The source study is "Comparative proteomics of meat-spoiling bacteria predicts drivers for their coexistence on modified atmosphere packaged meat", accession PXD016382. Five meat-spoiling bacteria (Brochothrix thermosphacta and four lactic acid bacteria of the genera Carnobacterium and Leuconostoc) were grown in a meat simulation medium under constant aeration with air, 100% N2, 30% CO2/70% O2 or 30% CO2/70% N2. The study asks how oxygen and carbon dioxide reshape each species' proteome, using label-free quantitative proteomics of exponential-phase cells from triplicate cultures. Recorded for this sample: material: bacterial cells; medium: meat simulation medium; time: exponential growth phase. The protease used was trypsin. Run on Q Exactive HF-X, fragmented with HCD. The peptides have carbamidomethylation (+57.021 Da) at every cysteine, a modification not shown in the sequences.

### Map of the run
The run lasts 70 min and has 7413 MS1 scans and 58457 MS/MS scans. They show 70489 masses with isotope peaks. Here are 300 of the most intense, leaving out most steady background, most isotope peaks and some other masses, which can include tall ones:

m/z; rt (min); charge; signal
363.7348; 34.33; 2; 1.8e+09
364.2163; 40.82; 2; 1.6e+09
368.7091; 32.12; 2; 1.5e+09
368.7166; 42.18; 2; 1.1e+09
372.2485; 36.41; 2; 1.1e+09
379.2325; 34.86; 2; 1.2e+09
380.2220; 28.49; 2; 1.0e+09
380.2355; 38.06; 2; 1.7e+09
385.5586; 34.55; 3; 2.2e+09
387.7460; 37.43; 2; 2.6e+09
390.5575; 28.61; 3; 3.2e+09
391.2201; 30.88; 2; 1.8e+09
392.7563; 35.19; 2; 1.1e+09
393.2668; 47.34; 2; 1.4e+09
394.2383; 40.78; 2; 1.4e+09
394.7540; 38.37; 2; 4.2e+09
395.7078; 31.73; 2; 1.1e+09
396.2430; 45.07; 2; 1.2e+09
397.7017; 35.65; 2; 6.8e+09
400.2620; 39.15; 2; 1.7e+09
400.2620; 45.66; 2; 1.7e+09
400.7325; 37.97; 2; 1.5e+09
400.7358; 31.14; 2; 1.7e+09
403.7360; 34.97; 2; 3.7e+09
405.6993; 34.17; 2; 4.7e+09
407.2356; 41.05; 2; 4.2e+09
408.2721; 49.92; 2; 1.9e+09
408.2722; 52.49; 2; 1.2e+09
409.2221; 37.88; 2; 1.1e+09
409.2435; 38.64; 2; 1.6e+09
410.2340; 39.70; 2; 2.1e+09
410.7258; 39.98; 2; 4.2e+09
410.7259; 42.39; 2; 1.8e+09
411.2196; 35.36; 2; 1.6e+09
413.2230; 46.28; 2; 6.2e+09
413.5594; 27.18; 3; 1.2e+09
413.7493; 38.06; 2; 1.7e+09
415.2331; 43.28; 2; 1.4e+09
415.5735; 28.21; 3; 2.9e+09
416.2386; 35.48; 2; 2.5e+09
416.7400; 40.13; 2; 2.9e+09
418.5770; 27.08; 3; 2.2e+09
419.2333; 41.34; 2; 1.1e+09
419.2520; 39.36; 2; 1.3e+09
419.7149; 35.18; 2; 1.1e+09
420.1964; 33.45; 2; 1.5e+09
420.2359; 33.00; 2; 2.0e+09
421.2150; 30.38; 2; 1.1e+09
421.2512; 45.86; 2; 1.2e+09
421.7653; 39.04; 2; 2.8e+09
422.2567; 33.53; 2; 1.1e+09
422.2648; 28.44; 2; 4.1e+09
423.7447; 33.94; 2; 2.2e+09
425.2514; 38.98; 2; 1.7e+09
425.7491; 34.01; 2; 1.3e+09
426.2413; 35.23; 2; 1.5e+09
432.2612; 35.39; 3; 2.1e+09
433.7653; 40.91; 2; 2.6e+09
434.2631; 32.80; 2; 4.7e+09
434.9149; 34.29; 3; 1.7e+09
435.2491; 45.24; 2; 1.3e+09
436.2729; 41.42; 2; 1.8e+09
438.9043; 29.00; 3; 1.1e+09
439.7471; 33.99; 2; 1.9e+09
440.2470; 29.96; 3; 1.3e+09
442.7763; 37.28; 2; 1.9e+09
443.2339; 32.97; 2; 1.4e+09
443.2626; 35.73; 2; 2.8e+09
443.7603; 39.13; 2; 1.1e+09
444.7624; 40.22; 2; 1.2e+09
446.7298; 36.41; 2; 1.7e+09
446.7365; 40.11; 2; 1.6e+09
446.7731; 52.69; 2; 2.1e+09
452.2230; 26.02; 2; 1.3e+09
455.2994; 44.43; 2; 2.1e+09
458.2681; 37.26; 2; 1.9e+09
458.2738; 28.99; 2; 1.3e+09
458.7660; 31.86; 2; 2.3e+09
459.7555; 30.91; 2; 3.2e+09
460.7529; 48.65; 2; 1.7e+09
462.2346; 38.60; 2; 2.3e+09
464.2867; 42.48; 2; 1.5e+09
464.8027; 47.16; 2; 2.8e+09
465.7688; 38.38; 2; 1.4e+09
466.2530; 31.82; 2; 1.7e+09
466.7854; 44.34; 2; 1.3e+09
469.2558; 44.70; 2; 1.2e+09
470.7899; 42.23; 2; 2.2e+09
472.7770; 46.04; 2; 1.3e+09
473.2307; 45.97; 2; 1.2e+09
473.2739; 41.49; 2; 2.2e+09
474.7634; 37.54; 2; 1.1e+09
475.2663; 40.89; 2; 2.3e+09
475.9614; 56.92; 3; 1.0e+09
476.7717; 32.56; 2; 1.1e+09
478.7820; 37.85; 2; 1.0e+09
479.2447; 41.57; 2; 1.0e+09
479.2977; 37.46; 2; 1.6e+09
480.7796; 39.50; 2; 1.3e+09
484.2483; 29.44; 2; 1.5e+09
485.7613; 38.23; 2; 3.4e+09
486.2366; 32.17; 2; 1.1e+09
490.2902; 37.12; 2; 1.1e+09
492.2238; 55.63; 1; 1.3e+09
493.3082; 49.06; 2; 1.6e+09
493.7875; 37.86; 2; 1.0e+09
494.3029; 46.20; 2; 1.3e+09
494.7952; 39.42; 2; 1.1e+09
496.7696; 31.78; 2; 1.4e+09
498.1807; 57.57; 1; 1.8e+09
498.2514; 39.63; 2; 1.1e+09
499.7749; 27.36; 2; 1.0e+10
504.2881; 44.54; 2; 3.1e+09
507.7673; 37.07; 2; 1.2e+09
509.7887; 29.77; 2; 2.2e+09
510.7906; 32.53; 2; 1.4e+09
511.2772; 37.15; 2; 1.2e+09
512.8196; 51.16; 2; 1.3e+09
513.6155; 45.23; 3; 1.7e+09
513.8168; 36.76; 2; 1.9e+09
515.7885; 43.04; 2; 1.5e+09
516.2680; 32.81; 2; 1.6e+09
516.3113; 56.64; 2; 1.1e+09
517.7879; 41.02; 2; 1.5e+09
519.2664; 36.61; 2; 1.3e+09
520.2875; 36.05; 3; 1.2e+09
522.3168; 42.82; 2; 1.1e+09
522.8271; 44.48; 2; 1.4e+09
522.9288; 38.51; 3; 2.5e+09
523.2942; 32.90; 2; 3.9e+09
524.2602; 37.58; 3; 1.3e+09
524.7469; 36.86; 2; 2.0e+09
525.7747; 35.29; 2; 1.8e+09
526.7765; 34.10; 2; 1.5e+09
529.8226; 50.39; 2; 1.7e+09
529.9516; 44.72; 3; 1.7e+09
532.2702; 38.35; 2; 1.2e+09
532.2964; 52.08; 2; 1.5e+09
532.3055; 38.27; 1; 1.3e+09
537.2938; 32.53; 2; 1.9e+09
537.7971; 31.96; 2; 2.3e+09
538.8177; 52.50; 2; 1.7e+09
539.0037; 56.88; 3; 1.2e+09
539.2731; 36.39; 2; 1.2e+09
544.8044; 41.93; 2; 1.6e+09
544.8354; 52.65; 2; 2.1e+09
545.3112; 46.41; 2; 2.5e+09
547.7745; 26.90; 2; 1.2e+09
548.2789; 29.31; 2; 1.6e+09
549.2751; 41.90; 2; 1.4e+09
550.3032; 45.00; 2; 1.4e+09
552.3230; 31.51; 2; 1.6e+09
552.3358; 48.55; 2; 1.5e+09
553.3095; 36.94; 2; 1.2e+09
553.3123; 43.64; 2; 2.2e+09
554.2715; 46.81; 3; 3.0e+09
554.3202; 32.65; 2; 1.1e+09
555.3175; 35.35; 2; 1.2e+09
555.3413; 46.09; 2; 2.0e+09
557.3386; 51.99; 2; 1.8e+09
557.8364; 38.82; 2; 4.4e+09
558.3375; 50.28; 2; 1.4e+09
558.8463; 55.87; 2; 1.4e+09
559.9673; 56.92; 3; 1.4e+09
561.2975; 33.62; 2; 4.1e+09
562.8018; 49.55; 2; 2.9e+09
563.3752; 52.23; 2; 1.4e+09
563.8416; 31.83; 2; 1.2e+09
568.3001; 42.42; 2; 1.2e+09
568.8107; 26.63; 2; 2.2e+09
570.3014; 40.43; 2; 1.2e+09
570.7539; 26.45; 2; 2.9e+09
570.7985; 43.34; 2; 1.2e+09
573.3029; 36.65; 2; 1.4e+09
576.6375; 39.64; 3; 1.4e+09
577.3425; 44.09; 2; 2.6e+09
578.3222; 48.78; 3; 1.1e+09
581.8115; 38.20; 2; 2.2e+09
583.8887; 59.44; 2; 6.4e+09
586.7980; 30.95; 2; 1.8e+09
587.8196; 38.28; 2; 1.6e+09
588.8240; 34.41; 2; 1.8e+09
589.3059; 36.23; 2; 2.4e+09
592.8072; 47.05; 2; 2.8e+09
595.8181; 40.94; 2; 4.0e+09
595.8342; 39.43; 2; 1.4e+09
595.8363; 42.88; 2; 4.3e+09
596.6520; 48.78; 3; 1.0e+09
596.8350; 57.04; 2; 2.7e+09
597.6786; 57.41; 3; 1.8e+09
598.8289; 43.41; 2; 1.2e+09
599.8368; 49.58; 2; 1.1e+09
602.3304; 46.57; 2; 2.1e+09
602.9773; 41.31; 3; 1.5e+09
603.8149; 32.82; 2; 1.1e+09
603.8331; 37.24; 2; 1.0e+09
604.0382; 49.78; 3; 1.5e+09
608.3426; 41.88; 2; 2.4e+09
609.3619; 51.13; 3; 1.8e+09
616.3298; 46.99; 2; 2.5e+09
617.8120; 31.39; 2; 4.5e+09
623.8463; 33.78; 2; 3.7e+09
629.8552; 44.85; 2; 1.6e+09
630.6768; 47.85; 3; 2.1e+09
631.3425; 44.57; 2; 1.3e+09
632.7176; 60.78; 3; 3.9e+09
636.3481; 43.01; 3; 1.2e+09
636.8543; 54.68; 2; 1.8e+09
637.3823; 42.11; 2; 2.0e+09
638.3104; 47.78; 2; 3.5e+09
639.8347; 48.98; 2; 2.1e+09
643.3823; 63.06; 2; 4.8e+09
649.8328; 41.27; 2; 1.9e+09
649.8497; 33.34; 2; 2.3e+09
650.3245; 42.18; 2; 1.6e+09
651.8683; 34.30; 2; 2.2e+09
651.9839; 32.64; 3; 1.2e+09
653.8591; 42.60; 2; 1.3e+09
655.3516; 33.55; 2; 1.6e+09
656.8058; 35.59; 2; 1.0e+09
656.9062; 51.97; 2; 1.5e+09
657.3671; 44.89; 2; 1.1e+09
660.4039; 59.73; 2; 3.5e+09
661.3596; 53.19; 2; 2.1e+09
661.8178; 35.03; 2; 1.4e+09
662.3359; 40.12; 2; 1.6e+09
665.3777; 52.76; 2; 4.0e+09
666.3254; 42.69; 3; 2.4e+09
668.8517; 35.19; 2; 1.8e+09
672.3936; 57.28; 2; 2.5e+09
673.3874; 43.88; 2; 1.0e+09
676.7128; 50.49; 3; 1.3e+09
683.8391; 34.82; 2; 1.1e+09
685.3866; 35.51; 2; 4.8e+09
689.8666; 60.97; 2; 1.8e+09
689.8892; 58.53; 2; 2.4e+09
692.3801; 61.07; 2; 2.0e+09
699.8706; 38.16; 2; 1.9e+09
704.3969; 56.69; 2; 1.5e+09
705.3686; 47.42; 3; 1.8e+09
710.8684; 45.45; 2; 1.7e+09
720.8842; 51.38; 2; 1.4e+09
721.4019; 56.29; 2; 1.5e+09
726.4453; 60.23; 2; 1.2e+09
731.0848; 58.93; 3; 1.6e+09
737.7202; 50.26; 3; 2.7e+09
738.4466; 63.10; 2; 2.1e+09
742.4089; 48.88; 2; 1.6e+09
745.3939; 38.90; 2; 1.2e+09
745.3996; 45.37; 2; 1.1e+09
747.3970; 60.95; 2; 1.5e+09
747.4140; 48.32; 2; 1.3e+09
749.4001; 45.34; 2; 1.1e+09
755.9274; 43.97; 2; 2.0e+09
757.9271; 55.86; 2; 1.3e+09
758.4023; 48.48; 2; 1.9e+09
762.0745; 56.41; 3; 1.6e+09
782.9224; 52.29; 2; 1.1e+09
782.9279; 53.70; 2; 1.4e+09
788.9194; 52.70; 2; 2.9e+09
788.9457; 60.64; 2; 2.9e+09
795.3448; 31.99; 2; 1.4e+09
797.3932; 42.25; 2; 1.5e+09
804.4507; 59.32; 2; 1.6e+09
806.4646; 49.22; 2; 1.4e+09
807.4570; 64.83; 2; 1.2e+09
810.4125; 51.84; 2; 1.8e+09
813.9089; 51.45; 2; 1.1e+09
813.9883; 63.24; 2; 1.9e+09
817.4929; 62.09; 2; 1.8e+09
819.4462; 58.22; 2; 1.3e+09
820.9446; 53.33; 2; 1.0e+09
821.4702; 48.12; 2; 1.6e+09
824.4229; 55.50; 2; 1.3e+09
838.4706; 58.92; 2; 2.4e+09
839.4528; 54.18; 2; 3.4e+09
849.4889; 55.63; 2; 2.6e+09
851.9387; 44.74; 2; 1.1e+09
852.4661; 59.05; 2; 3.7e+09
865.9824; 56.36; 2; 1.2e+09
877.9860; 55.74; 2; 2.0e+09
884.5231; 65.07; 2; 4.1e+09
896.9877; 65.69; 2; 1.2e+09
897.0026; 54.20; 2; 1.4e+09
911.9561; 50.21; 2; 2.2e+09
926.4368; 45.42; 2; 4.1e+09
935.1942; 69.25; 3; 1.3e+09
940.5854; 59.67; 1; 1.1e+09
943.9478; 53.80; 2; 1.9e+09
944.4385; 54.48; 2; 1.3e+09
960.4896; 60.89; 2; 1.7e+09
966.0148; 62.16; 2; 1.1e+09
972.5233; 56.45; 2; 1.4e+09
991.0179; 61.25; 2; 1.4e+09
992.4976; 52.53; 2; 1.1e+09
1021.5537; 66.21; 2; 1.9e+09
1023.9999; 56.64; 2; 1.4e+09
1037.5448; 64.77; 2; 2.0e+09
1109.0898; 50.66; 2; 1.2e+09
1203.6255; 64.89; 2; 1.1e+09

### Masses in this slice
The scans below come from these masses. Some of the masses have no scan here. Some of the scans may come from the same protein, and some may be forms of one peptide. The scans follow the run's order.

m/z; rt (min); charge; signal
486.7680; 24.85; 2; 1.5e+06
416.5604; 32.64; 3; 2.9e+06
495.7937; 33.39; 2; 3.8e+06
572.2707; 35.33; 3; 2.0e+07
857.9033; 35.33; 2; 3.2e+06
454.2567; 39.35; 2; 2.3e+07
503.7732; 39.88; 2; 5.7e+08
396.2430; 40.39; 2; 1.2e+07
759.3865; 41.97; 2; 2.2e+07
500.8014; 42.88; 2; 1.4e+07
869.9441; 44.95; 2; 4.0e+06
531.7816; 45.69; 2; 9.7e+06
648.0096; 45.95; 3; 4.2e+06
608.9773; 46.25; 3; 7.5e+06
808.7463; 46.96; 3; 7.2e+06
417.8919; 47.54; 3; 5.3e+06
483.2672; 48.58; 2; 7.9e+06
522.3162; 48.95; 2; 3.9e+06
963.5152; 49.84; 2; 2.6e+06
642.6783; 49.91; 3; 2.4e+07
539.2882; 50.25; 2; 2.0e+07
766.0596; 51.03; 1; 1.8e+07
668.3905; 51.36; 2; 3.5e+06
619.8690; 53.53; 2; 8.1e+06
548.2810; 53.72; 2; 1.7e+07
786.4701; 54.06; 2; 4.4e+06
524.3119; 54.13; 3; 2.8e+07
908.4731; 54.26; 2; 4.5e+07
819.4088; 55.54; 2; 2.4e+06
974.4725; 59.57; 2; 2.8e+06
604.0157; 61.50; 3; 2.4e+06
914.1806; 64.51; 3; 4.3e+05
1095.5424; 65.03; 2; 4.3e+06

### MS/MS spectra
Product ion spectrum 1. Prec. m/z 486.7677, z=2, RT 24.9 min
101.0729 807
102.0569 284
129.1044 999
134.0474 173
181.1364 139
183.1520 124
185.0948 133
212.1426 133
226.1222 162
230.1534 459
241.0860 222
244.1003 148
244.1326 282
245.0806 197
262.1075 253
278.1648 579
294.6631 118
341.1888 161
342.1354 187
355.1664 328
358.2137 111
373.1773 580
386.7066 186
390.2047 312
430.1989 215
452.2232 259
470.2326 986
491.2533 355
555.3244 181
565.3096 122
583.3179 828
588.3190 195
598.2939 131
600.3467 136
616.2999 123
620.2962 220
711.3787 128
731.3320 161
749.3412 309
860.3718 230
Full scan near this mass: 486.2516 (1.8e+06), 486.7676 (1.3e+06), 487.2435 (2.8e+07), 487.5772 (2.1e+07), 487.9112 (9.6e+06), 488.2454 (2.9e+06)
Sequence: TVGIDPQSR
Confidence: 35%
Close rivals: TVGDIPQSR - 5%
The order of two neighbouring residues is in doubt.
Peaks accounted for, assuming the first: b6+ = 583.3179, immonium Q = 101.0729, a3+ = 230.1534, y7++ = 386.7066, a6+ = 555.3244, b7+ = 711.3787, b6-H2O+ = 565.3096

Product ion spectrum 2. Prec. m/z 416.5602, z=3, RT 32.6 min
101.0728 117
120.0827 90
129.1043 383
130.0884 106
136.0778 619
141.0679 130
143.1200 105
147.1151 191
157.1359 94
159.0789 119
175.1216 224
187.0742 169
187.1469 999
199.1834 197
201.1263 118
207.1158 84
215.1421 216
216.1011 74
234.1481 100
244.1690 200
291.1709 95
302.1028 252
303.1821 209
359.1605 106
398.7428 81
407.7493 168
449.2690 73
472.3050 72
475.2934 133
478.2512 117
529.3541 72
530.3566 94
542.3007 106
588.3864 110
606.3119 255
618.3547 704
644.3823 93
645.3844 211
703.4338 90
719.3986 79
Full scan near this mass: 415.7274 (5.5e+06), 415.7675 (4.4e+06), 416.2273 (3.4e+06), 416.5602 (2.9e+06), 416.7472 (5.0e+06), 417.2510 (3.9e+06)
Sequence: YADTHVVNISK picked at isotope +1
Confidence: 90%
Peaks accounted for: immonium Y = 136.0778, y1-H2O+ = 129.1043, y1+ = 147.1151, y1-NH3+ = 130.0884, y10++ = 542.3007, y2+ = 234.1481, a2+ = 207.1158, y7++ = 398.7428, y8++ = 449.2690

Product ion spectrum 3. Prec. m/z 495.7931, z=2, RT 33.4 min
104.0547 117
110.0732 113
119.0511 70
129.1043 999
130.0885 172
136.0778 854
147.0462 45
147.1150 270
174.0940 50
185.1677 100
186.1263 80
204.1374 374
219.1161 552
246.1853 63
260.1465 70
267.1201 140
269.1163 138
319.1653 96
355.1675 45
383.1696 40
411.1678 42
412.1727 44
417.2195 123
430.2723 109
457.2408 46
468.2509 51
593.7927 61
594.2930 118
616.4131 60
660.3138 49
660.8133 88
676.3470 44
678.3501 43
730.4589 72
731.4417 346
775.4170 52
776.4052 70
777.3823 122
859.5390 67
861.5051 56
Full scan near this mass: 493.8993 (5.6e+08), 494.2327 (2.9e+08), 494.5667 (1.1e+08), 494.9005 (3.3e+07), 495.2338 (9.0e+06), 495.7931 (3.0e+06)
Sequence: MKDAVSIVK
Confidence: 99%
Peaks accounted for: y1-H2O+ = 129.1043, y7+ = 731.4417, y1+ = 147.1150, y1-NH3+ = 130.0885, immonium M = 104.0547, y8++ = 430.2723, b2+ = 260.1465, y8+ = 859.5390, y2+ = 246.1853, y6+ = 616.4131

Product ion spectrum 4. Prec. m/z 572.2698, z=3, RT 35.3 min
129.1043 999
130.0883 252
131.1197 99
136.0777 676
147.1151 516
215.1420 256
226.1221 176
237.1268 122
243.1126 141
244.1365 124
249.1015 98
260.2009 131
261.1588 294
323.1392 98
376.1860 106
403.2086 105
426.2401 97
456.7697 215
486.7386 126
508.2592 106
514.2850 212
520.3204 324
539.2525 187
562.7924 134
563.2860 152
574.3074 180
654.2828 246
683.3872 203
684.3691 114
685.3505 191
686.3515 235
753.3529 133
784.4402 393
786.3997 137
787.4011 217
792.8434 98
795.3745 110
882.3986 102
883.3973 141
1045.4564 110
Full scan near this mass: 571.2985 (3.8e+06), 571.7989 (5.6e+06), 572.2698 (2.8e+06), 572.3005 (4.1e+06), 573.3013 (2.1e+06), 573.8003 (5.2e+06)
Sequence: IQQHYYEVDYDNK
Confidence: 99%
Peaks accounted for: y1-H2O+ = 129.1043, immonium Y = 136.0777, y1+ = 147.1151, y2+ = 261.1588, y1-NH3+ = 130.0883, y5+ = 654.2828, y4+ = 539.2525, y6+ = 753.3529, y2-NH3+ = 244.1365, y8+ = 1045.4564, y3+ = 376.1860, y7+ = 882.3986, y12-NH3++ = 792.8434

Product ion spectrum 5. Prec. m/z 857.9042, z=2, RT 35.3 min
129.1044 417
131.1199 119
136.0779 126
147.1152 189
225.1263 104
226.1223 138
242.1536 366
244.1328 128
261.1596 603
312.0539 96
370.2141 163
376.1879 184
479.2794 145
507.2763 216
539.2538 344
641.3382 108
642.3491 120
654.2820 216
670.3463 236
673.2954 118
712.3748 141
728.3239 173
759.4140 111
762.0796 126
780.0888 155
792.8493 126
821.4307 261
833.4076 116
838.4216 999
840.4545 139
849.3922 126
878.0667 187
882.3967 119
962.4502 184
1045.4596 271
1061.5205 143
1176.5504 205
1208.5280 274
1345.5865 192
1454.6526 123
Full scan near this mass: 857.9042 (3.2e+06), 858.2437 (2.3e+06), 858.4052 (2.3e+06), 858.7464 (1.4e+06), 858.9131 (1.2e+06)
The same neutral mass as scan 4, in a different charge state and at about the same time. Shared peaks include scan 4's y1+, y2+, y3+, y4+, y5+, y7+ and y8+.
Sequence: IQQHYYEVDYDNK
Confidence: 99%
Peaks accounted for: y2+ = 261.1596, y1-H2O+ = 129.1044, b2+ = 242.1536, y4+ = 539.2538, y9+ = 1208.5280, y8+ = 1045.4596, b5+ = 670.3463, b4+ = 507.2763, y5+ = 654.2820, b9+ = 1176.5504, y10+ = 1345.5865, y1+ = 147.1152, y3+ = 376.1879, b7+ = 962.4502, y11-H2O++ = 728.3239, b3+ = 370.2141, a4+ = 479.2794, b8+ = 1061.5205, y2-NH3+ = 244.1328, y12-NH3++ = 792.8493, immonium Y = 136.0779, parent-NH3++ = 849.3922, b11+ = 1454.6526, a5+ = 642.3491, y7+ = 882.3967, y10++ = 673.2954, b6+ = 833.4076, b2-NH3+ = 225.1263

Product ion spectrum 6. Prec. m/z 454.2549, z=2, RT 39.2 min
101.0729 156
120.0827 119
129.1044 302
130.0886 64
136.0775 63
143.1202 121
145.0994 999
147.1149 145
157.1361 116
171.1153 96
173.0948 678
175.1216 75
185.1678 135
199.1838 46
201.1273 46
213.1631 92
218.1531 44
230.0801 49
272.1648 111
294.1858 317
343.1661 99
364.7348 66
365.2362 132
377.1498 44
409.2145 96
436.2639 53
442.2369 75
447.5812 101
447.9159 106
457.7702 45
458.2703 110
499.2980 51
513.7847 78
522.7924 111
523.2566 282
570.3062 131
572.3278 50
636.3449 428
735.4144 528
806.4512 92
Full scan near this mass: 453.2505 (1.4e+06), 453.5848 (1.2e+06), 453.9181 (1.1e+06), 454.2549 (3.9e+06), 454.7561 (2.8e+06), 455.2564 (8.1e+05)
Sequence: TAVINDFK
Confidence: 99%
Peaks accounted for: a2+ = 145.0994, b2+ = 173.0948, y6+ = 735.4144, y5+ = 636.3449, y2+ = 294.1858, y1-H2O+ = 129.1044, y4+ = 523.2566, y1+ = 147.1149, int(VI-CO) = 185.1678, int(AV-CO) = 143.1202, immonium F = 120.0827, b3+ = 272.1648, int(IND) = 343.1661, y3+ = 409.2145, int(AV) = 171.1153, int(VI) = 213.1631, y7+ = 806.4512, int(VIND) = 442.2369, y1-NH3+ = 130.0886, b5+ = 499.2980, int(ND) = 230.0801, int(NDF) = 377.1498

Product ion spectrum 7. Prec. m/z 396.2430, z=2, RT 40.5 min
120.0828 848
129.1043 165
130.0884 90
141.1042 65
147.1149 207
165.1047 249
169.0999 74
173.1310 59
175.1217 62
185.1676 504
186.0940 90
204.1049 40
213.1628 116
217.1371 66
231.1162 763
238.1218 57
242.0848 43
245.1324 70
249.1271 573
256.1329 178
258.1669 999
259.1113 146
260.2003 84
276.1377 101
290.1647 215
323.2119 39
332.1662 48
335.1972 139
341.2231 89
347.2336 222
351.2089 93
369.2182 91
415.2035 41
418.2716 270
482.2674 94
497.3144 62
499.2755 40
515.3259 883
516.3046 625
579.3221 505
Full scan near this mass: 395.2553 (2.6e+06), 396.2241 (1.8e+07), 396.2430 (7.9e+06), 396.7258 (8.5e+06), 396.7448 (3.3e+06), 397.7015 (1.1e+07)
Sequence: IVPFSTK
Confidence: 90%
Peaks accounted for: immonium F = 120.0828, y5+ = 579.3221, a2+ = 185.1676, y5++ = 290.1647, y1+ = 147.1149, y1-H2O+ = 129.1043, y3+ = 335.1972, b2+ = 213.1628, y4+ = 482.2674, y1-NH3+ = 130.0884, int(PFS) = 332.1662

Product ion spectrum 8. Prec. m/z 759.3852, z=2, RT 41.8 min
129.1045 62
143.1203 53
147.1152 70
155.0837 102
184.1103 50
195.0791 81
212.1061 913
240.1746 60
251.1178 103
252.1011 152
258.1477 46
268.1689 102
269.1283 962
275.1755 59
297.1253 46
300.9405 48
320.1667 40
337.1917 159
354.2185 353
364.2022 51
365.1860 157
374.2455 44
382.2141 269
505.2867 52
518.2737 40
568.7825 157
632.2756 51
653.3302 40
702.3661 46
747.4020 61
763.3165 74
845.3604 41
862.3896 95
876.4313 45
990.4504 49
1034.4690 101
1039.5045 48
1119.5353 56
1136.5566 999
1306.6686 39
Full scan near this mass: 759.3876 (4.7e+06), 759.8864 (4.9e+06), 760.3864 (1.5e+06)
Sequence: NPGIPYENQMVQK
Confidence: 99%
Peaks accounted for: y9+ = 1136.5566, b3+ = 269.1283, b2+ = 212.1061, a4+ = 354.2185, b4+ = 382.2141, y9++ = 568.7825, b4-NH3+ = 365.1860, b3-NH3+ = 252.1011, b3-H2O+ = 251.1178, int(PG) = 155.0837, int(PGI) = 268.1689, b2-NH3+ = 195.0791, int(PYENQM) = 763.3165, y1+ = 147.1152, y1-H2O+ = 129.1045, y2+ = 275.1755, y9-NH3+ = 1119.5353, y4+ = 505.2867, b4-H2O+ = 364.2022, int(PYENQ) = 632.2756, a2+ = 184.1103, y8+ = 1039.5045, y2-NH3+ = 258.1477, y12++ = 702.3661, y7+ = 876.4313, y3+ = 374.2455, y11+ = 1306.6686

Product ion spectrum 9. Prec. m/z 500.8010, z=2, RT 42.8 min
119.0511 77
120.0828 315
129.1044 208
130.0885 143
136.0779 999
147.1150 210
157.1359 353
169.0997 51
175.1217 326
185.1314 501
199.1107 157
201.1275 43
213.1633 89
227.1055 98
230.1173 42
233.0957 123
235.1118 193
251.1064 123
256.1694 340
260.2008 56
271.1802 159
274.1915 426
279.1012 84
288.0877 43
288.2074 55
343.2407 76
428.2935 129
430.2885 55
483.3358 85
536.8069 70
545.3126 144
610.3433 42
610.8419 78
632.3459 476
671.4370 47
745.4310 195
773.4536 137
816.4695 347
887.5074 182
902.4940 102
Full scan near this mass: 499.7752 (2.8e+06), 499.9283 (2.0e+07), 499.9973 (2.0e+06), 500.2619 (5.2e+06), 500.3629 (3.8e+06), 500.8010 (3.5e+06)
Sequence: IAALSGVDVR
Confidence: 99%
Peaks accounted for: b2+ = 185.1314, y6+ = 632.3459, y2+ = 274.1915, a2+ = 157.1359, y8+ = 816.4695, b3+ = 256.1694, y1+ = 175.1217, y7+ = 745.4310, y9+ = 887.5074, y5+ = 545.3126, int(LS) = 201.1275

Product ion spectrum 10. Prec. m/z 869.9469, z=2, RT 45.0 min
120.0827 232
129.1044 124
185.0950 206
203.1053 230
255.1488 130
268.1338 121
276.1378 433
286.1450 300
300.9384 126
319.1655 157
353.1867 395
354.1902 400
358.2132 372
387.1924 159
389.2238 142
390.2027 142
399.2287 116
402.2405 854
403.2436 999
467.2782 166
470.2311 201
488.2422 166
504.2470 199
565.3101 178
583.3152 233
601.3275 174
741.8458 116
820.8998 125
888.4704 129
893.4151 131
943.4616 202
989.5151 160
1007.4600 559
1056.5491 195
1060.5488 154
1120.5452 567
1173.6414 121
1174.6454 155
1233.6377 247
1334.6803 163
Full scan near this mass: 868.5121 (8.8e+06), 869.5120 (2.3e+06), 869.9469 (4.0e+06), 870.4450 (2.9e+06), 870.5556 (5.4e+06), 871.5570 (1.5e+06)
Sequence: TTTTTLINEM(+15.99)LNAGDK
Confidence: 99%
Peaks accounted for: y10+ = 1120.5452, y9+ = 1007.4600, b3-H2O+ = 286.1450, y11+ = 1233.6377, b2+ = 203.1053, b2-H2O+ = 185.0950, y9-CH4SO+ = 943.4616, y5+ = 504.2470, y10-CH4SO+ = 1056.5491, b6-H2O+ = 601.3275, b5-H2O+ = 488.2422, y12+ = 1334.6803, b4-H2O+ = 387.1924, y3+ = 319.1655, y4+ = 390.2027, y8+ = 893.4151, y1-H2O+ = 129.1044

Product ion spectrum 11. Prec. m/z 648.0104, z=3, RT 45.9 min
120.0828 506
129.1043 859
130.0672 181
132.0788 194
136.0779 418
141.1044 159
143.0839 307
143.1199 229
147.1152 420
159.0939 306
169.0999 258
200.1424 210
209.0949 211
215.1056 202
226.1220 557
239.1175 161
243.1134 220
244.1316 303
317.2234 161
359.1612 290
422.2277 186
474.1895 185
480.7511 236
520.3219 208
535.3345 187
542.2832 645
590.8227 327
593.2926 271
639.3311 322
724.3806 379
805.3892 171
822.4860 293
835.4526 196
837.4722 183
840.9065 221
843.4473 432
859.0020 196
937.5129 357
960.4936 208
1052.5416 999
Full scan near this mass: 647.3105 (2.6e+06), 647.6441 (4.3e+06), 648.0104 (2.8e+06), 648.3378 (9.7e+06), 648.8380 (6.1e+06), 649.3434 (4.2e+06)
Sequence: TAHLAGNIGFPAAGVAM(+15.99)EAK
Confidence: 60%
Peaks accounted for: y1-H2O+ = 129.1043, immonium F = 120.0828, y1+ = 147.1152, y10++ = 480.7511, y2-H2O+ = 200.1424, y10+ = 960.4936, b9+ = 835.4526
Apparently also in the isolation window: DKDDSSIFAGIK, 2+, precursor 648.34. Ions: b2+ = 244.1316, y3+ = 317.2234, b3+ = 359.1612, b4+ = 474.1895, y5+ = 535.3345, y8+ = 822.4860, y9+ = 937.5129, y10+ = 1052.5416

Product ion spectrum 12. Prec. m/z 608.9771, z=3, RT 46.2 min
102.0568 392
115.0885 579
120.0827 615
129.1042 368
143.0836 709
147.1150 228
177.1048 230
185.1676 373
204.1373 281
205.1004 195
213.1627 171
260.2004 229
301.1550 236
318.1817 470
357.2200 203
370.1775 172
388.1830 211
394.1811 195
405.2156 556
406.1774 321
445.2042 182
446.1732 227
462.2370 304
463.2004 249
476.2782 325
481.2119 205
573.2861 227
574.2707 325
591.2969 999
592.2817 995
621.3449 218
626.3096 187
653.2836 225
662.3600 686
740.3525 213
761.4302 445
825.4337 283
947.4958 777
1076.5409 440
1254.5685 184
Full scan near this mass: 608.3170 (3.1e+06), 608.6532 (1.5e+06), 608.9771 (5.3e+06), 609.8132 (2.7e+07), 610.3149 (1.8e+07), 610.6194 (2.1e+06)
Sequence: TPEPTVFALENGADAHR
Confidence: 60%
Peaks accounted for: y11-NH3++ = 592.2817, immonium F = 120.0827, y7+ = 740.3525, y4-NH3+ = 481.2119, y6+ = 626.3096

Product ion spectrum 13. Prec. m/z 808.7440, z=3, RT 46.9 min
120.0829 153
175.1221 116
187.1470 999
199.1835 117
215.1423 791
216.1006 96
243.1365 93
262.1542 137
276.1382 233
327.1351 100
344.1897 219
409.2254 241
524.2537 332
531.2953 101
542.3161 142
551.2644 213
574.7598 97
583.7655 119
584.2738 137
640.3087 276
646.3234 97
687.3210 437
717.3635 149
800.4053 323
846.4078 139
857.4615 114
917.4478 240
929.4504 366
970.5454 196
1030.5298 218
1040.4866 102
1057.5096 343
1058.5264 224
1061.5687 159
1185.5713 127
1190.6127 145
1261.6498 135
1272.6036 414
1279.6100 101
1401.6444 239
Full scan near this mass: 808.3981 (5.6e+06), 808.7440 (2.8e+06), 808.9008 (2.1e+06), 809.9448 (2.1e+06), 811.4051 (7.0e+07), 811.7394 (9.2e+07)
Sequence: HEGNIPM(+15.99)QIVSSGPDTDLEQIK
Confidence: 60%
Peaks accounted for: y12-NH3+ = 1272.6036, y9+ = 1058.5264, b5+ = 551.2644, y11-NH3+ = 1185.5713

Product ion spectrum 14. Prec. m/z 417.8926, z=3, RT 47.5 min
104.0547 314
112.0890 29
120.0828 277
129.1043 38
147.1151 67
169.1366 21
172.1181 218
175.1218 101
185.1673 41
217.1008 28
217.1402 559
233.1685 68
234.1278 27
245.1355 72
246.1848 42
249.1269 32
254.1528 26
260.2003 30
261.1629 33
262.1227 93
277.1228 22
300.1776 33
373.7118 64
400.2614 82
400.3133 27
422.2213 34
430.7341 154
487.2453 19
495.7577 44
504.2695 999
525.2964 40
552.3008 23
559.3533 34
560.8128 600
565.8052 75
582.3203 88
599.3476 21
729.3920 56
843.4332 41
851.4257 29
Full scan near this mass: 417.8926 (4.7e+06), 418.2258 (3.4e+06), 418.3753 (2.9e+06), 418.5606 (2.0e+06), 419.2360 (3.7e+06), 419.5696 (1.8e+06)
Sequence: MLFNFGPNRR
Confidence: 99%
Peaks accounted for: y8++ = 504.2695, y9++ = 560.8128, a2+ = 217.1402, immonium M = 104.0547, immonium F = 120.0828, y7++ = 430.7341, y1+ = 175.1218, int(FN) = 262.1227, y5-NH3+ = 582.3203, b2+ = 245.1355, int(LF-CO) = 233.1685, y6++ = 373.7118, y6-NH3+ = 729.3920, y8-NH3++ = 495.7577, y7-NH3+ = 843.4332, y4-NH3+ = 525.2964, y7-NH3++ = 422.2213, y5++ = 300.1776, int(LF) = 261.1629, immonium R-NH3 = 112.0890, int(FN-CO) = 234.1278, y9-NH3++ = 552.3008, y5+ = 599.3476

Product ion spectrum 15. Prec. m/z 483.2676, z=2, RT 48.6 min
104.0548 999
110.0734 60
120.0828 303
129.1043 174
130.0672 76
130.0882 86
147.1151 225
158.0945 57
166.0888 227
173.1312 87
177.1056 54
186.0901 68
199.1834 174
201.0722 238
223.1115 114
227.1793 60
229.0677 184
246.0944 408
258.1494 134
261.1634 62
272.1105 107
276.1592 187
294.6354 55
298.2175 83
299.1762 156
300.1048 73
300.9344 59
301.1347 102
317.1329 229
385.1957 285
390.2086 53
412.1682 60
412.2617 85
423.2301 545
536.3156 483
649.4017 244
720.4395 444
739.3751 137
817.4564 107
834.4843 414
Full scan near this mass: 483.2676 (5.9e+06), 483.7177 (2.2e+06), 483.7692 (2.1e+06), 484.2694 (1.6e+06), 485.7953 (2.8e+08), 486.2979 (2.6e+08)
Sequence: MNALIFEK
Confidence: 99%
Peaks accounted for: immonium M = 104.0548, y3+ = 423.2301, y4+ = 536.3156, y6+ = 720.4395, y7+ = 834.4843, b2+ = 246.0944, immonium F = 120.0828, y5+ = 649.4017, b3+ = 317.1329, y1+ = 147.1151, y2+ = 276.1592, b2-NH3+ = 229.0677, int(LI-CO) = 199.1834, y1-H2O+ = 129.1043, int(NAL) = 299.1762, y2-H2O+ = 258.1494, y7-NH3+ = 817.4564, y1-NH3+ = 130.0882, int(NALI) = 412.2617, int(ALI) = 298.2175, b3-NH3+ = 300.1048, int(NA) = 186.0901, int(IF) = 261.1634, int(LI) = 227.1793, int(NA-CO) = 158.0945, int(IFE) = 390.2086

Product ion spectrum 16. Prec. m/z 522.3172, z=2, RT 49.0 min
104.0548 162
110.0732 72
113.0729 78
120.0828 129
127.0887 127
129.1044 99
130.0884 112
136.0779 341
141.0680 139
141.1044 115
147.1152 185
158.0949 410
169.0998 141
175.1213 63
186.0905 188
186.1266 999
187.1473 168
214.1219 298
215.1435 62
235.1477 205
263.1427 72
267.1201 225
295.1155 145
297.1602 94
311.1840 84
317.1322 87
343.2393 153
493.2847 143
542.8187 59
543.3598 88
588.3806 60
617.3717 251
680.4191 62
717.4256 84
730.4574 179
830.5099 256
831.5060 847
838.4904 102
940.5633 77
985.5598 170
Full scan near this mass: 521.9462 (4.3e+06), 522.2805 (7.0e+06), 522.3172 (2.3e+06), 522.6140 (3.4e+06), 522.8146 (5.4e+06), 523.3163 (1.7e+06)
Sequence: NVLEITNLK
Confidence: 85%
Peaks accounted for: a2+ = 186.1266, b2+ = 214.1219, y7+ = 830.5099, y1+ = 147.1152, y1-NH3+ = 130.0884, y1-H2O+ = 129.1044, y6+ = 717.4256, y5+ = 588.3806
Apparently also in the isolation window: NAMYVFSAHSLPVK, 3+, precursor 521.95. Ions: b2+ = 186.0905, b3+ = 317.1322, y3+ = 343.2393, y5+ = 543.3598, y6+ = 680.4191, y8+ = 838.4904, y9+ = 985.5598

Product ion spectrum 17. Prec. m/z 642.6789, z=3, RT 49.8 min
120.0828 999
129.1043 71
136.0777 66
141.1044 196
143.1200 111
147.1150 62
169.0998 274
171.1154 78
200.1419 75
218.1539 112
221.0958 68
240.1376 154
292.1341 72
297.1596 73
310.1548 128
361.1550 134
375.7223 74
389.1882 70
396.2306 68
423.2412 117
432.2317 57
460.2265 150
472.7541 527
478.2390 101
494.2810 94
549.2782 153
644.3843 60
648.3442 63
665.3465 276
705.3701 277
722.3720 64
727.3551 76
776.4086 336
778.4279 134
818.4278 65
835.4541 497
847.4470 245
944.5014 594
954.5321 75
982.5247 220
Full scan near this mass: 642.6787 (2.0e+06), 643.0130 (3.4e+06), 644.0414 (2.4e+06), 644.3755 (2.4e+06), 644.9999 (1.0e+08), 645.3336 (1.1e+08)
Sequence: TAHLAGNIGFPAAGVAMEAK
Confidence: 99%
Peaks accounted for: immonium F = 120.0828, y10+ = 944.5014, y10++ = 472.7541, b9+ = 835.4541, y8+ = 776.4086, y7+ = 705.3701, b7+ = 665.3465, int(PA) = 169.0998, y9+ = 847.4470, b10+ = 982.5247, int(PA-CO) = 141.1044, int(PAA) = 240.1376, y5+ = 549.2782, y4-H2O+ = 460.2265, b8+ = 778.4279, b3+ = 310.1548, b4+ = 423.2412, y2+ = 218.1539, int(IG-CO) = 143.1200, y4+ = 478.2390, b5+ = 494.2810, int(IG) = 171.1154, a10+ = 954.5321, y2-H2O+ = 200.1419, int(PAAG) = 297.1596, y1-H2O+ = 129.1043, int(PAAGV) = 396.2306, b9-NH3+ = 818.4278, y6+ = 648.3442, y1+ = 147.1150, int(NIGF) = 432.2317

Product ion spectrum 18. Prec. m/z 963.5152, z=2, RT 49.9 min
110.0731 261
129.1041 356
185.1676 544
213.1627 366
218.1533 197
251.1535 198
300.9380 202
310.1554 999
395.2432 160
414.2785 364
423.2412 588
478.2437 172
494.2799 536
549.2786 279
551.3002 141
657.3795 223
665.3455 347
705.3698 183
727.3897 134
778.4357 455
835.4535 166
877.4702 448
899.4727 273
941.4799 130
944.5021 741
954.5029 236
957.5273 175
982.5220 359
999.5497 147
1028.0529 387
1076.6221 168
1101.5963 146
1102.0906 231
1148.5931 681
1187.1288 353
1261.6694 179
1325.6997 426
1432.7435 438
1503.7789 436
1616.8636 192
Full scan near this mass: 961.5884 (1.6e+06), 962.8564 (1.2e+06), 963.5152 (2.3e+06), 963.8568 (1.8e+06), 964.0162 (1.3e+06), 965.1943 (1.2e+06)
Same neutral mass as scan 17, in a different charge state and at about the same time. Shared peaks include that scan's b8+, b9+, b10+, y2+, y4+, y5+, y7+ and y10+.
Sequence: TAHLAGNIGFPAAGVAMEAK
Confidence: 99%
Peaks accounted for: b3+ = 310.1554, y10+ = 944.5021, y12+ = 1148.5931, b4+ = 423.2412, b5+ = 494.2799, b8+ = 778.4357, y18++ = 877.4702, y15+ = 1432.7435, y16+ = 1503.7789, b10+ = 982.5220, y1-H2O+ = 129.1041, b7+ = 665.3455, y5+ = 549.2786, immonium H = 110.0731, parent-H2O++ = 954.5029, int(HL) = 251.1535, y2+ = 218.1533, y17+ = 1616.8636, y7+ = 705.3698, y13+ = 1261.6694, y4+ = 478.2437, b9+ = 835.4535, a4+ = 395.2432, b6+ = 551.3002

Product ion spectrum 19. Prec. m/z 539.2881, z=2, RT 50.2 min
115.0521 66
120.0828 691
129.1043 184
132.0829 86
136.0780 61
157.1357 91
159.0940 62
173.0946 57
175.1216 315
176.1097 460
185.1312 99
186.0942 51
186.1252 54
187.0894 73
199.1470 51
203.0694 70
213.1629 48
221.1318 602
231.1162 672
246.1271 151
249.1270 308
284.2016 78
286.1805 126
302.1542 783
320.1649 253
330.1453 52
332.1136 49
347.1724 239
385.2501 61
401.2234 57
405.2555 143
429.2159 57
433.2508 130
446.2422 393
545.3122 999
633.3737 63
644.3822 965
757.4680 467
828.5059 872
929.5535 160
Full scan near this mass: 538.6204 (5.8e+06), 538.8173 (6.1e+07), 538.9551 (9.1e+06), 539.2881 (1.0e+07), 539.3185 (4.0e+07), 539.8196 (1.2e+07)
Sequence: SDEILLEMK
Confidence: 90%
Peaks accounted for: b2+ = 203.0694, y5+ = 633.3737, b3+ = 332.1136

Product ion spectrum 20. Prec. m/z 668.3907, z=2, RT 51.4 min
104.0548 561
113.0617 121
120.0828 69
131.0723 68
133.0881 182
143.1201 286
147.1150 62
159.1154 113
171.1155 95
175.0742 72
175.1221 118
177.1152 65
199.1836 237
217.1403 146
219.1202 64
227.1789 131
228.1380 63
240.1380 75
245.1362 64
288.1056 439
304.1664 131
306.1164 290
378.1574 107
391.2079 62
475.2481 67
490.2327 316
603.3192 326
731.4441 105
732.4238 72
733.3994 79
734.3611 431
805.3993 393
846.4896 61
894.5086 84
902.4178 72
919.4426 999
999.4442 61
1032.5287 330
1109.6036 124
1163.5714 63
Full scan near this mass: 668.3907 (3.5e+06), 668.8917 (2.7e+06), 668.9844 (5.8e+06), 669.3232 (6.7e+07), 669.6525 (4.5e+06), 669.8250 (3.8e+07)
Sequence: ILNTYSAVDLVK
Confidence: 90%
Peaks accounted for: a2+ = 199.1836, b2+ = 227.1789, y10+ = 1109.6036, y7+ = 731.4441, y8+ = 894.5086, y1+ = 147.1150

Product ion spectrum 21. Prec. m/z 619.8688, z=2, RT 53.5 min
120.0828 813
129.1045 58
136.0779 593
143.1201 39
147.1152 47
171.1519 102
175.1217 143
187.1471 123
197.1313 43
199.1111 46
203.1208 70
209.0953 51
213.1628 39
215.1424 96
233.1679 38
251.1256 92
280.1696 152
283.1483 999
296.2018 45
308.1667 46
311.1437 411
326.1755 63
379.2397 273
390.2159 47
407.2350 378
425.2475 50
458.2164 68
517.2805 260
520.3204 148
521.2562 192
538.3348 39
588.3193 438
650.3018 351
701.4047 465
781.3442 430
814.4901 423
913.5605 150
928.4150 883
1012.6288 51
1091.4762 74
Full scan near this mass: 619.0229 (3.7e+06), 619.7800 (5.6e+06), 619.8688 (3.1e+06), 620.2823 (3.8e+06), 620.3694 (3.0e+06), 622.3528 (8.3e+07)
Sequence: EPVVLLAGGLDR
Confidence: 99%
Peaks accounted for: y7+ = 701.4047, y6+ = 588.3193, y8+ = 814.4901, b4-H2O+ = 407.2350, y5+ = 517.2805, y9+ = 913.5605, b5-H2O+ = 520.3204, y1+ = 175.1217, b3+ = 326.1755, b2-H2O+ = 209.0953, y10+ = 1012.6288, b4+ = 425.2475, a2+ = 199.1111, b3-H2O+ = 308.1667, int(PVV) = 296.2018, b5+ = 538.3348
Apparently also in the isolation window: FYFMEMNTR, 2+, precursor 619.78. Ions: b2+ = 311.1437, y3+ = 390.2159, b3+ = 458.2164, y4+ = 521.2562, y5+ = 650.3018, y6+ = 781.3442, y7+ = 928.4150, y8+ = 1091.4762

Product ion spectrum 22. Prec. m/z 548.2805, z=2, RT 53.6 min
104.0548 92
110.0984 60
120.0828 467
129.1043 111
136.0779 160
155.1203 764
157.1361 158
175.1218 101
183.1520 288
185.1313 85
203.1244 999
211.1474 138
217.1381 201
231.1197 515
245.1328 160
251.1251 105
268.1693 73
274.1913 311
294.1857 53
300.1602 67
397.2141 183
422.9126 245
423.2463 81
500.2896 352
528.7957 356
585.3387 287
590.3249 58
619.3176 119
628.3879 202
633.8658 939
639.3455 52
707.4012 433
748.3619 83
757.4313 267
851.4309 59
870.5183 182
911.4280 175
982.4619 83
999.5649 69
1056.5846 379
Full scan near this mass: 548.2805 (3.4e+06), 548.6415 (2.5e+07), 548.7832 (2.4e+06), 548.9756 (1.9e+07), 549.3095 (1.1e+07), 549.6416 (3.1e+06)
Sequence: MLFNFGPNR
Confidence: 85%
Peaks accounted for: immonium F = 120.0828, a2+ = 217.1381, b2+ = 245.1328, y1+ = 175.1218, immonium M = 104.0548, y7+ = 851.4309

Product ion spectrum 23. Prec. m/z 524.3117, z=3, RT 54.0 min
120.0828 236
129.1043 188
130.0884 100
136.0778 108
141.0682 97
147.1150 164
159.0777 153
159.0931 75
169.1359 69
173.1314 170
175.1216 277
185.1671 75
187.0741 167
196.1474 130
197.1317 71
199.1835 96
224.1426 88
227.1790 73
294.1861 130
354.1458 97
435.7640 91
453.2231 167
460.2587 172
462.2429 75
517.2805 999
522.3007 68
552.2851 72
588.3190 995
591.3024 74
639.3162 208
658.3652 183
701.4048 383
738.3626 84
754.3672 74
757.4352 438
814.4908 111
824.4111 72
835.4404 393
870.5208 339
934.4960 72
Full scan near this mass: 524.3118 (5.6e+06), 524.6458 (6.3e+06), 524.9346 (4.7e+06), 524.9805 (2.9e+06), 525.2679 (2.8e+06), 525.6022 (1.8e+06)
Against scan 21, this peptide measures about 332.19 Da heavier. Recurring here: scan 21's y1+, y5+, y6+, y7+ and y8+. Shifted by that mass: scan 21's b3+ to 658.3652 (b6+ here), b4+ to 757.4352 (b7+ here), b5+ to 870.5208 (b8+ here).
Sequence: GFKEPVVLLAGGLDR
Confidence: 99%
Peaks accounted for: y5+ = 517.2805, y6+ = 588.3190, b7+ = 757.4352, y7+ = 701.4048, b8+ = 870.5208, y1+ = 175.1216, immonium F = 120.0828, b6+ = 658.3652, y4+ = 460.2587, y8+ = 814.4908, int(LL-CO) = 199.1835, b8++ = 435.7640, b4+ = 462.2429, int(LL) = 227.1790, int(PV) = 197.1317, int(PV-CO) = 169.1359

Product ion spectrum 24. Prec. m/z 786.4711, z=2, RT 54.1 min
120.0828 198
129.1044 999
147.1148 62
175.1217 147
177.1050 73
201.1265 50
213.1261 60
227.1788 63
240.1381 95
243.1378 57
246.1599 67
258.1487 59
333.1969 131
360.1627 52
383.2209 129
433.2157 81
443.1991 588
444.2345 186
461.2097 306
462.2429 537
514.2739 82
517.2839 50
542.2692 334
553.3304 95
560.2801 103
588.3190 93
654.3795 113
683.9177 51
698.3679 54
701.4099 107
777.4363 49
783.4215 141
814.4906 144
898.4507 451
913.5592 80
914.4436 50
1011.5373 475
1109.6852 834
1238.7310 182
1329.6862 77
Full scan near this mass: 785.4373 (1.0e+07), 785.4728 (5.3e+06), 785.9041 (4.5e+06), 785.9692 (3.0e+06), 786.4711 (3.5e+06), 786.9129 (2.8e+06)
Sequence: GFKEPVVLLAGGLDR picked at isotope +1
Confidence: 90%
Peaks accounted for: y11+ = 1109.6852, b4+ = 462.2429, b5-NH3+ = 542.2692, immonium F = 120.0828, b4-H2O+ = 444.2345, y12+ = 1238.7310, y1+ = 175.1217, y8+ = 814.4906, b3+ = 333.1969, y7+ = 701.4099, y6+ = 588.3190, y9+ = 913.5592, a2+ = 177.1050, y13++ = 683.9177, y5+ = 517.2839

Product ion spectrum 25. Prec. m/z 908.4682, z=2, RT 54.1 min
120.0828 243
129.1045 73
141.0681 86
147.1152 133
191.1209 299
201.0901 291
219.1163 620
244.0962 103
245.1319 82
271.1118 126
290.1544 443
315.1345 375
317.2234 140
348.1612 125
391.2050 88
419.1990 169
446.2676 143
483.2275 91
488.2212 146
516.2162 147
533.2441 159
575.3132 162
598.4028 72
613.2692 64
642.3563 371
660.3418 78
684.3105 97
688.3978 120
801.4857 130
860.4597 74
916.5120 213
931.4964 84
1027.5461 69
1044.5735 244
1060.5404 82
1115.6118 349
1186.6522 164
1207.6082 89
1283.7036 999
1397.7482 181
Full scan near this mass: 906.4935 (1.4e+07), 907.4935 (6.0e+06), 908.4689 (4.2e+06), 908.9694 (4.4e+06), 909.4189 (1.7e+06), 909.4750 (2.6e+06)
Sequence: AFAENPAAQDLLEEGIK
Confidence: 90%
Peaks accounted for: y12+ = 1283.7036, b2+ = 219.1163, b3+ = 290.1544, int(AEN) = 315.1345, y12++ = 642.3563, y10+ = 1115.6118, a2+ = 191.1209, int(AE) = 201.0901, y9+ = 1044.5735, immonium F = 120.0828, y8+ = 916.5120, y13+ = 1397.7482, b4+ = 419.1990, y11+ = 1186.6522, y5+ = 575.3132, b5+ = 533.2441, b5-NH3+ = 516.2162, y4+ = 446.2676, y3+ = 317.2234, y1+ = 147.1152, y7+ = 801.4857, int(FAE) = 348.1612, y6+ = 688.3978, int(EN) = 244.0962, b7-NH3+ = 684.3105, int(PAAQD) = 483.2275, a4+ = 391.2050, y1-H2O+ = 129.1045, y9-NH3+ = 1027.5461, b6-NH3+ = 613.2692
Apparently also in the isolation window: EMSDFFEATVANGAEAK, 2+, precursor 908.92. Ions: y7+ = 660.3418, y9+ = 860.4597, y10+ = 931.4964, y11+ = 1060.5404, y12+ = 1207.6082

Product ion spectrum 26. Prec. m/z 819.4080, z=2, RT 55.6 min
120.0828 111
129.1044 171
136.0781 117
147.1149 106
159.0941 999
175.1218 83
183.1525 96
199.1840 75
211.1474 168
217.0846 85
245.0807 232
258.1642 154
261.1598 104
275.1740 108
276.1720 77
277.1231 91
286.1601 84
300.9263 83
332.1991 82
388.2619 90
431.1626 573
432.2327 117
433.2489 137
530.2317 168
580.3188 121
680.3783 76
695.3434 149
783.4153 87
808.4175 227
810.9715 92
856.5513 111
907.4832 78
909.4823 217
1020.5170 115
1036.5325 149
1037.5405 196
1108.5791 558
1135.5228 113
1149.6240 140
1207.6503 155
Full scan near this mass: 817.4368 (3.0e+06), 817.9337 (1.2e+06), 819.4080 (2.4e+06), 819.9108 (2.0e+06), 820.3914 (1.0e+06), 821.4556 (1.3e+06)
Sequence: DEWVAQTLDFTANK
Confidence: 99%
Peaks accounted for: immonium W = 159.0941, b3+ = 431.1626, y10+ = 1108.5791, b2+ = 245.0807, y8+ = 909.4823, y9+ = 1037.5405, y1-H2O+ = 129.1044, b4+ = 530.2317, y11+ = 1207.6503, int(WV-CO) = 258.1642, y6+ = 695.3434, y4+ = 433.2489, y5+ = 580.3188, y9-NH3+ = 1020.5170, immonium F = 120.0828, y1+ = 147.1149, y2+ = 261.1598, a2+ = 217.0846, int(WV) = 286.1601, y3+ = 332.1991

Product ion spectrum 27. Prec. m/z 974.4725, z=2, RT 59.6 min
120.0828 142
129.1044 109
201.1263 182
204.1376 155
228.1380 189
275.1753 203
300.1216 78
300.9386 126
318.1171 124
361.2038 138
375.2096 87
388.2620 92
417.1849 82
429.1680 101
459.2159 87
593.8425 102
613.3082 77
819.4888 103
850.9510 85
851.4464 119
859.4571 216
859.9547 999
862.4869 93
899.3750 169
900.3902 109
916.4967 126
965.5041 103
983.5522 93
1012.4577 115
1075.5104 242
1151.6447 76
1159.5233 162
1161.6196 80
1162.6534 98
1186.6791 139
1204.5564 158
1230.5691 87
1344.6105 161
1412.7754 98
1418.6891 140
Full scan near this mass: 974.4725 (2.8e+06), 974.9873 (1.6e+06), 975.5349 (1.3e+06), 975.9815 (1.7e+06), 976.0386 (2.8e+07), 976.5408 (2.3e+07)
Sequence: LNFEVNAFIYDEEMGR picked at isotope +1
Confidence: 90%
Peaks accounted for: b2+ = 228.1380, y7+ = 899.3750, y9+ = 1159.5233, y11+ = 1344.6105, immonium F = 120.0828, y8+ = 1012.4577, y10+ = 1230.5691, b3+ = 375.2096

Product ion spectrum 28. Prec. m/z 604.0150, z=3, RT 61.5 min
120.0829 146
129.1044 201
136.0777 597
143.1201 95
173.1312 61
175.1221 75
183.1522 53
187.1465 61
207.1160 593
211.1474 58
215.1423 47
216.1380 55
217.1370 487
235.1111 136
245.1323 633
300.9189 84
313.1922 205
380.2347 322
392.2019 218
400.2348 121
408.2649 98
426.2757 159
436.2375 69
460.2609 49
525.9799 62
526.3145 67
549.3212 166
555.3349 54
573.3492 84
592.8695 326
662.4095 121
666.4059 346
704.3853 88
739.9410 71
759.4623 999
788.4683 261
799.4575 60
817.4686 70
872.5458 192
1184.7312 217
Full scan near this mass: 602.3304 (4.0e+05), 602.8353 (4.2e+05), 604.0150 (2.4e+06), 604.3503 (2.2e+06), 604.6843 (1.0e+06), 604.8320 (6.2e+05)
Sequence: AYPFFPSKLPLINFR
Confidence: 99%
Peaks accounted for: y6+ = 759.4623, int(PF) = 245.1323, immonium Y = 136.0777, a2+ = 207.1160, int(PF-CO) = 217.1370, y11++ = 666.4059, y10++ = 592.8695, y6++ = 380.2347, y13++ = 788.4683, int(PFF) = 392.2019, y10+ = 1184.7312, int(PSK) = 313.1922, y7+ = 872.5458, y4+ = 549.3212, int(PSKL) = 426.2757, immonium F = 120.0829, b2+ = 235.1111, y5+ = 662.4095, int(PFFPSK) = 704.3853, y1+ = 175.1221, y12++ = 739.9410, y3+ = 436.2375, y13+++ M+1 = 526.3145, y13+++ = 525.9799, int(LP) = 211.1474, int(SK) = 216.1380, int(LP-CO) = 183.1522, int(FPSK) = 460.2609

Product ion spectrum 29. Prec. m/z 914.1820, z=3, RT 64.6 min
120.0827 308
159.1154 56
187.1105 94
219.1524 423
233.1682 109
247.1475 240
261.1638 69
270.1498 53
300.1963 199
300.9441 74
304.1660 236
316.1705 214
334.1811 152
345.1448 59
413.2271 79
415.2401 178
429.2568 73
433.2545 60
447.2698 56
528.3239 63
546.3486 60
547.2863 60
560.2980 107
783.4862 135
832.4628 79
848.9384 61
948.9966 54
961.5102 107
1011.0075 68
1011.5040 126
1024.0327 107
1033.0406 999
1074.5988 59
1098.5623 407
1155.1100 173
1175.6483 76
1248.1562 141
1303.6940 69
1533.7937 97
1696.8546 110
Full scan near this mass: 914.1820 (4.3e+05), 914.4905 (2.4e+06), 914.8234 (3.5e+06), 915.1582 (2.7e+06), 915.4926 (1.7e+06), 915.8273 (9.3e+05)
Sequence: AINILGYTEPTSVQEEVIPQLLQGK
Confidence: 60%
Peaks accounted for: y7+ = 783.4862, y2-NH3+ = 187.1105

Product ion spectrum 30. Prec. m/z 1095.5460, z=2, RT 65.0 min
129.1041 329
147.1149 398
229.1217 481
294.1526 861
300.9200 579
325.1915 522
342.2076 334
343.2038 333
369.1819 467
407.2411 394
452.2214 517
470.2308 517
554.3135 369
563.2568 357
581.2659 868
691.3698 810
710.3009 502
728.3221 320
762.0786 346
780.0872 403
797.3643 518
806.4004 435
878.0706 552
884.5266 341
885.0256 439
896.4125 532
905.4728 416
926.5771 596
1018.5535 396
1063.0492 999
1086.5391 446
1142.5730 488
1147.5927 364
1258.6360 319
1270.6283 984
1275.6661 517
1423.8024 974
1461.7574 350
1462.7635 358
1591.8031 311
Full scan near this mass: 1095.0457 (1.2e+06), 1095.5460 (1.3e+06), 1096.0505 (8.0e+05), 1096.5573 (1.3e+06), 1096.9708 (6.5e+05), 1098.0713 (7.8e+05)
Sequence: GVSVVYESVGATLMSSFEATR
Confidence: 30%
Close rivals: VEGSTGGTGFSLFGSNKEAESK picked at isotope +1 - 25%
More than one peptide fits the precursor and some of the fragments.
Peaks accounted for, assuming the first: y12+ = 1270.6283, b4-H2O+ = 325.1915, y7+ = 797.3643, y10+ = 1142.5730, parent-H2O++ = 1086.5391, y10-NH3++ = 563.2568, b4+ = 343.2038, a2+ = 129.1041

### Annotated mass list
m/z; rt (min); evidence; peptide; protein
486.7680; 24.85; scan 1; TVGIDPQSR (only a guess); ABC transporter ATP-binding protein (A0A1D2LNZ3), if the peptide is right
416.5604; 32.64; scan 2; YADTHVVNISK picked at isotope +1; ABC transporter ATP-binding protein (A0A1D2LNZ3)
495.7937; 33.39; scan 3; MKDAVSIVK; tagG
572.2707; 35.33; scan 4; IQQHYYEVDYDNK; deaD
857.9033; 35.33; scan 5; IQQHYYEVDYDNK; deaD
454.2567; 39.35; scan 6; TAVINDFK; deaD
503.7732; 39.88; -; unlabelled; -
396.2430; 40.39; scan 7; IVPFSTK; murD
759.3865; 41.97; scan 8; NPGIPYENQMVQK; murD
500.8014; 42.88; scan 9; IAALSGVDVR; clsA
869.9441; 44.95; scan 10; TTTTTLINEM(+15.99)LNAGDK; murD
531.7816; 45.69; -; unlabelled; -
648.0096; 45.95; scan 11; TAHLAGNIGFPAAGVAM(+15.99)EAK (uncertain); murD, if the peptide is right
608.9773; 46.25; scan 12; TPEPTVFALENGADAHR (uncertain); Quinone oxidoreductase (A0A1D2L2M9), if the peptide is right
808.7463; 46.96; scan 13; HEGNIPM(+15.99)QIVSSGPDTDLEQIK (uncertain); clsA, if the peptide is right
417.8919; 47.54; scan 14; MLFNFGPNRR; DUF3899 domain-containing protein (A0A1D2KE01)
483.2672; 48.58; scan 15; MNALIFEK; Quinone oxidoreductase (A0A1D2L2M9)
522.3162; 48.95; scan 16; NVLEITNLK; ABC transporter ATP-binding protein (A0A1D2LNZ3)
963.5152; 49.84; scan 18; TAHLAGNIGFPAAGVAMEAK; murD
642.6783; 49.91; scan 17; TAHLAGNIGFPAAGVAMEAK; murD
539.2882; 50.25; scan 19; SDEILLEMK; Quinone oxidoreductase (A0A1D2L2M9)
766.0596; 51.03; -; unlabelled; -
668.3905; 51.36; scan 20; ILNTYSAVDLVK; ABC transporter ATP-binding protein (A0A1D2LNZ3)
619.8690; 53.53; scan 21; EPVVLLAGGLDR; murD
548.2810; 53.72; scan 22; MLFNFGPNR; DUF3899 domain-containing protein (A0A1D2KE01)
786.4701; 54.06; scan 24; GFKEPVVLLAGGLDR picked at isotope +1; murD
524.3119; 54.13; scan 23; GFKEPVVLLAGGLDR; murD
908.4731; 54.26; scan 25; AFAENPAAQDLLEEGIK; murD
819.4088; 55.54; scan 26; DEWVAQTLDFTANK; Quinone oxidoreductase (A0A1D2L2M9)
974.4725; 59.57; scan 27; LNFEVNAFIYDEEMGR picked at isotope +1; clsA
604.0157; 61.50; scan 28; AYPFFPSKLPLINFR; clsA
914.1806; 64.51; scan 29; AINILGYTEPTSVQEEVIPQLLQGK (uncertain); deaD, if the peptide is right
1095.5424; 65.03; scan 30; GVSVVYESVGATLMSSFEATR (only a guess); Quinone oxidoreductase (A0A1D2L2M9), if the peptide is right

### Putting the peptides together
- Scans 2, 16 and 20: 3 peptides of ABC transporter ATP-binding protein (CNY62_09910, A0A1D2LNZ3). These scans cover residues 4-12, 15-25 and 242-253 of its 309 residues. Scan 1 may belong here too.
- Scans 4, 5 and 6: 2 peptides of RNA helicase (deaD, A0A1D2KMV1). These scans cover residues 217-229 and 282-289 of its 495 residues. Scan 29 may belong here too.
- Scans 7, 8, 10, 17, 18, 21, 23, 24 and 25: 7 peptides of UDP-N-acetylmuramoylalanine--D-glutamate ligase (murD, A0A1D2LHU6). These scans cover residues 42-58, 79-91, 124-159, 240-246 and 344-358 of its 450 residues. Scan 11 may belong here too.
- Scans 9, 27 and 28: 3 peptides of Cardiolipin synthase (clsA, A0A2X0S7H1). These scans cover residues 205-219, 358-367 and 431-446 of its 488 residues. Scan 13 may belong here too.
- Scans 14 and 22: 2 peptides of DUF3899 domain-containing protein (BTBSAS_40121, A0A1D2KE01). These scans cover residues 66-75 of its 116 residues.
- Scans 15, 19 and 26: 3 peptides of Quinone oxidoreductase (BTBSAS_160049, A0A1D2L2M9). These scans cover residues 1-8, 28-36 and 194-207 of its 322 residues. Scans 12 and 30 may belong here too.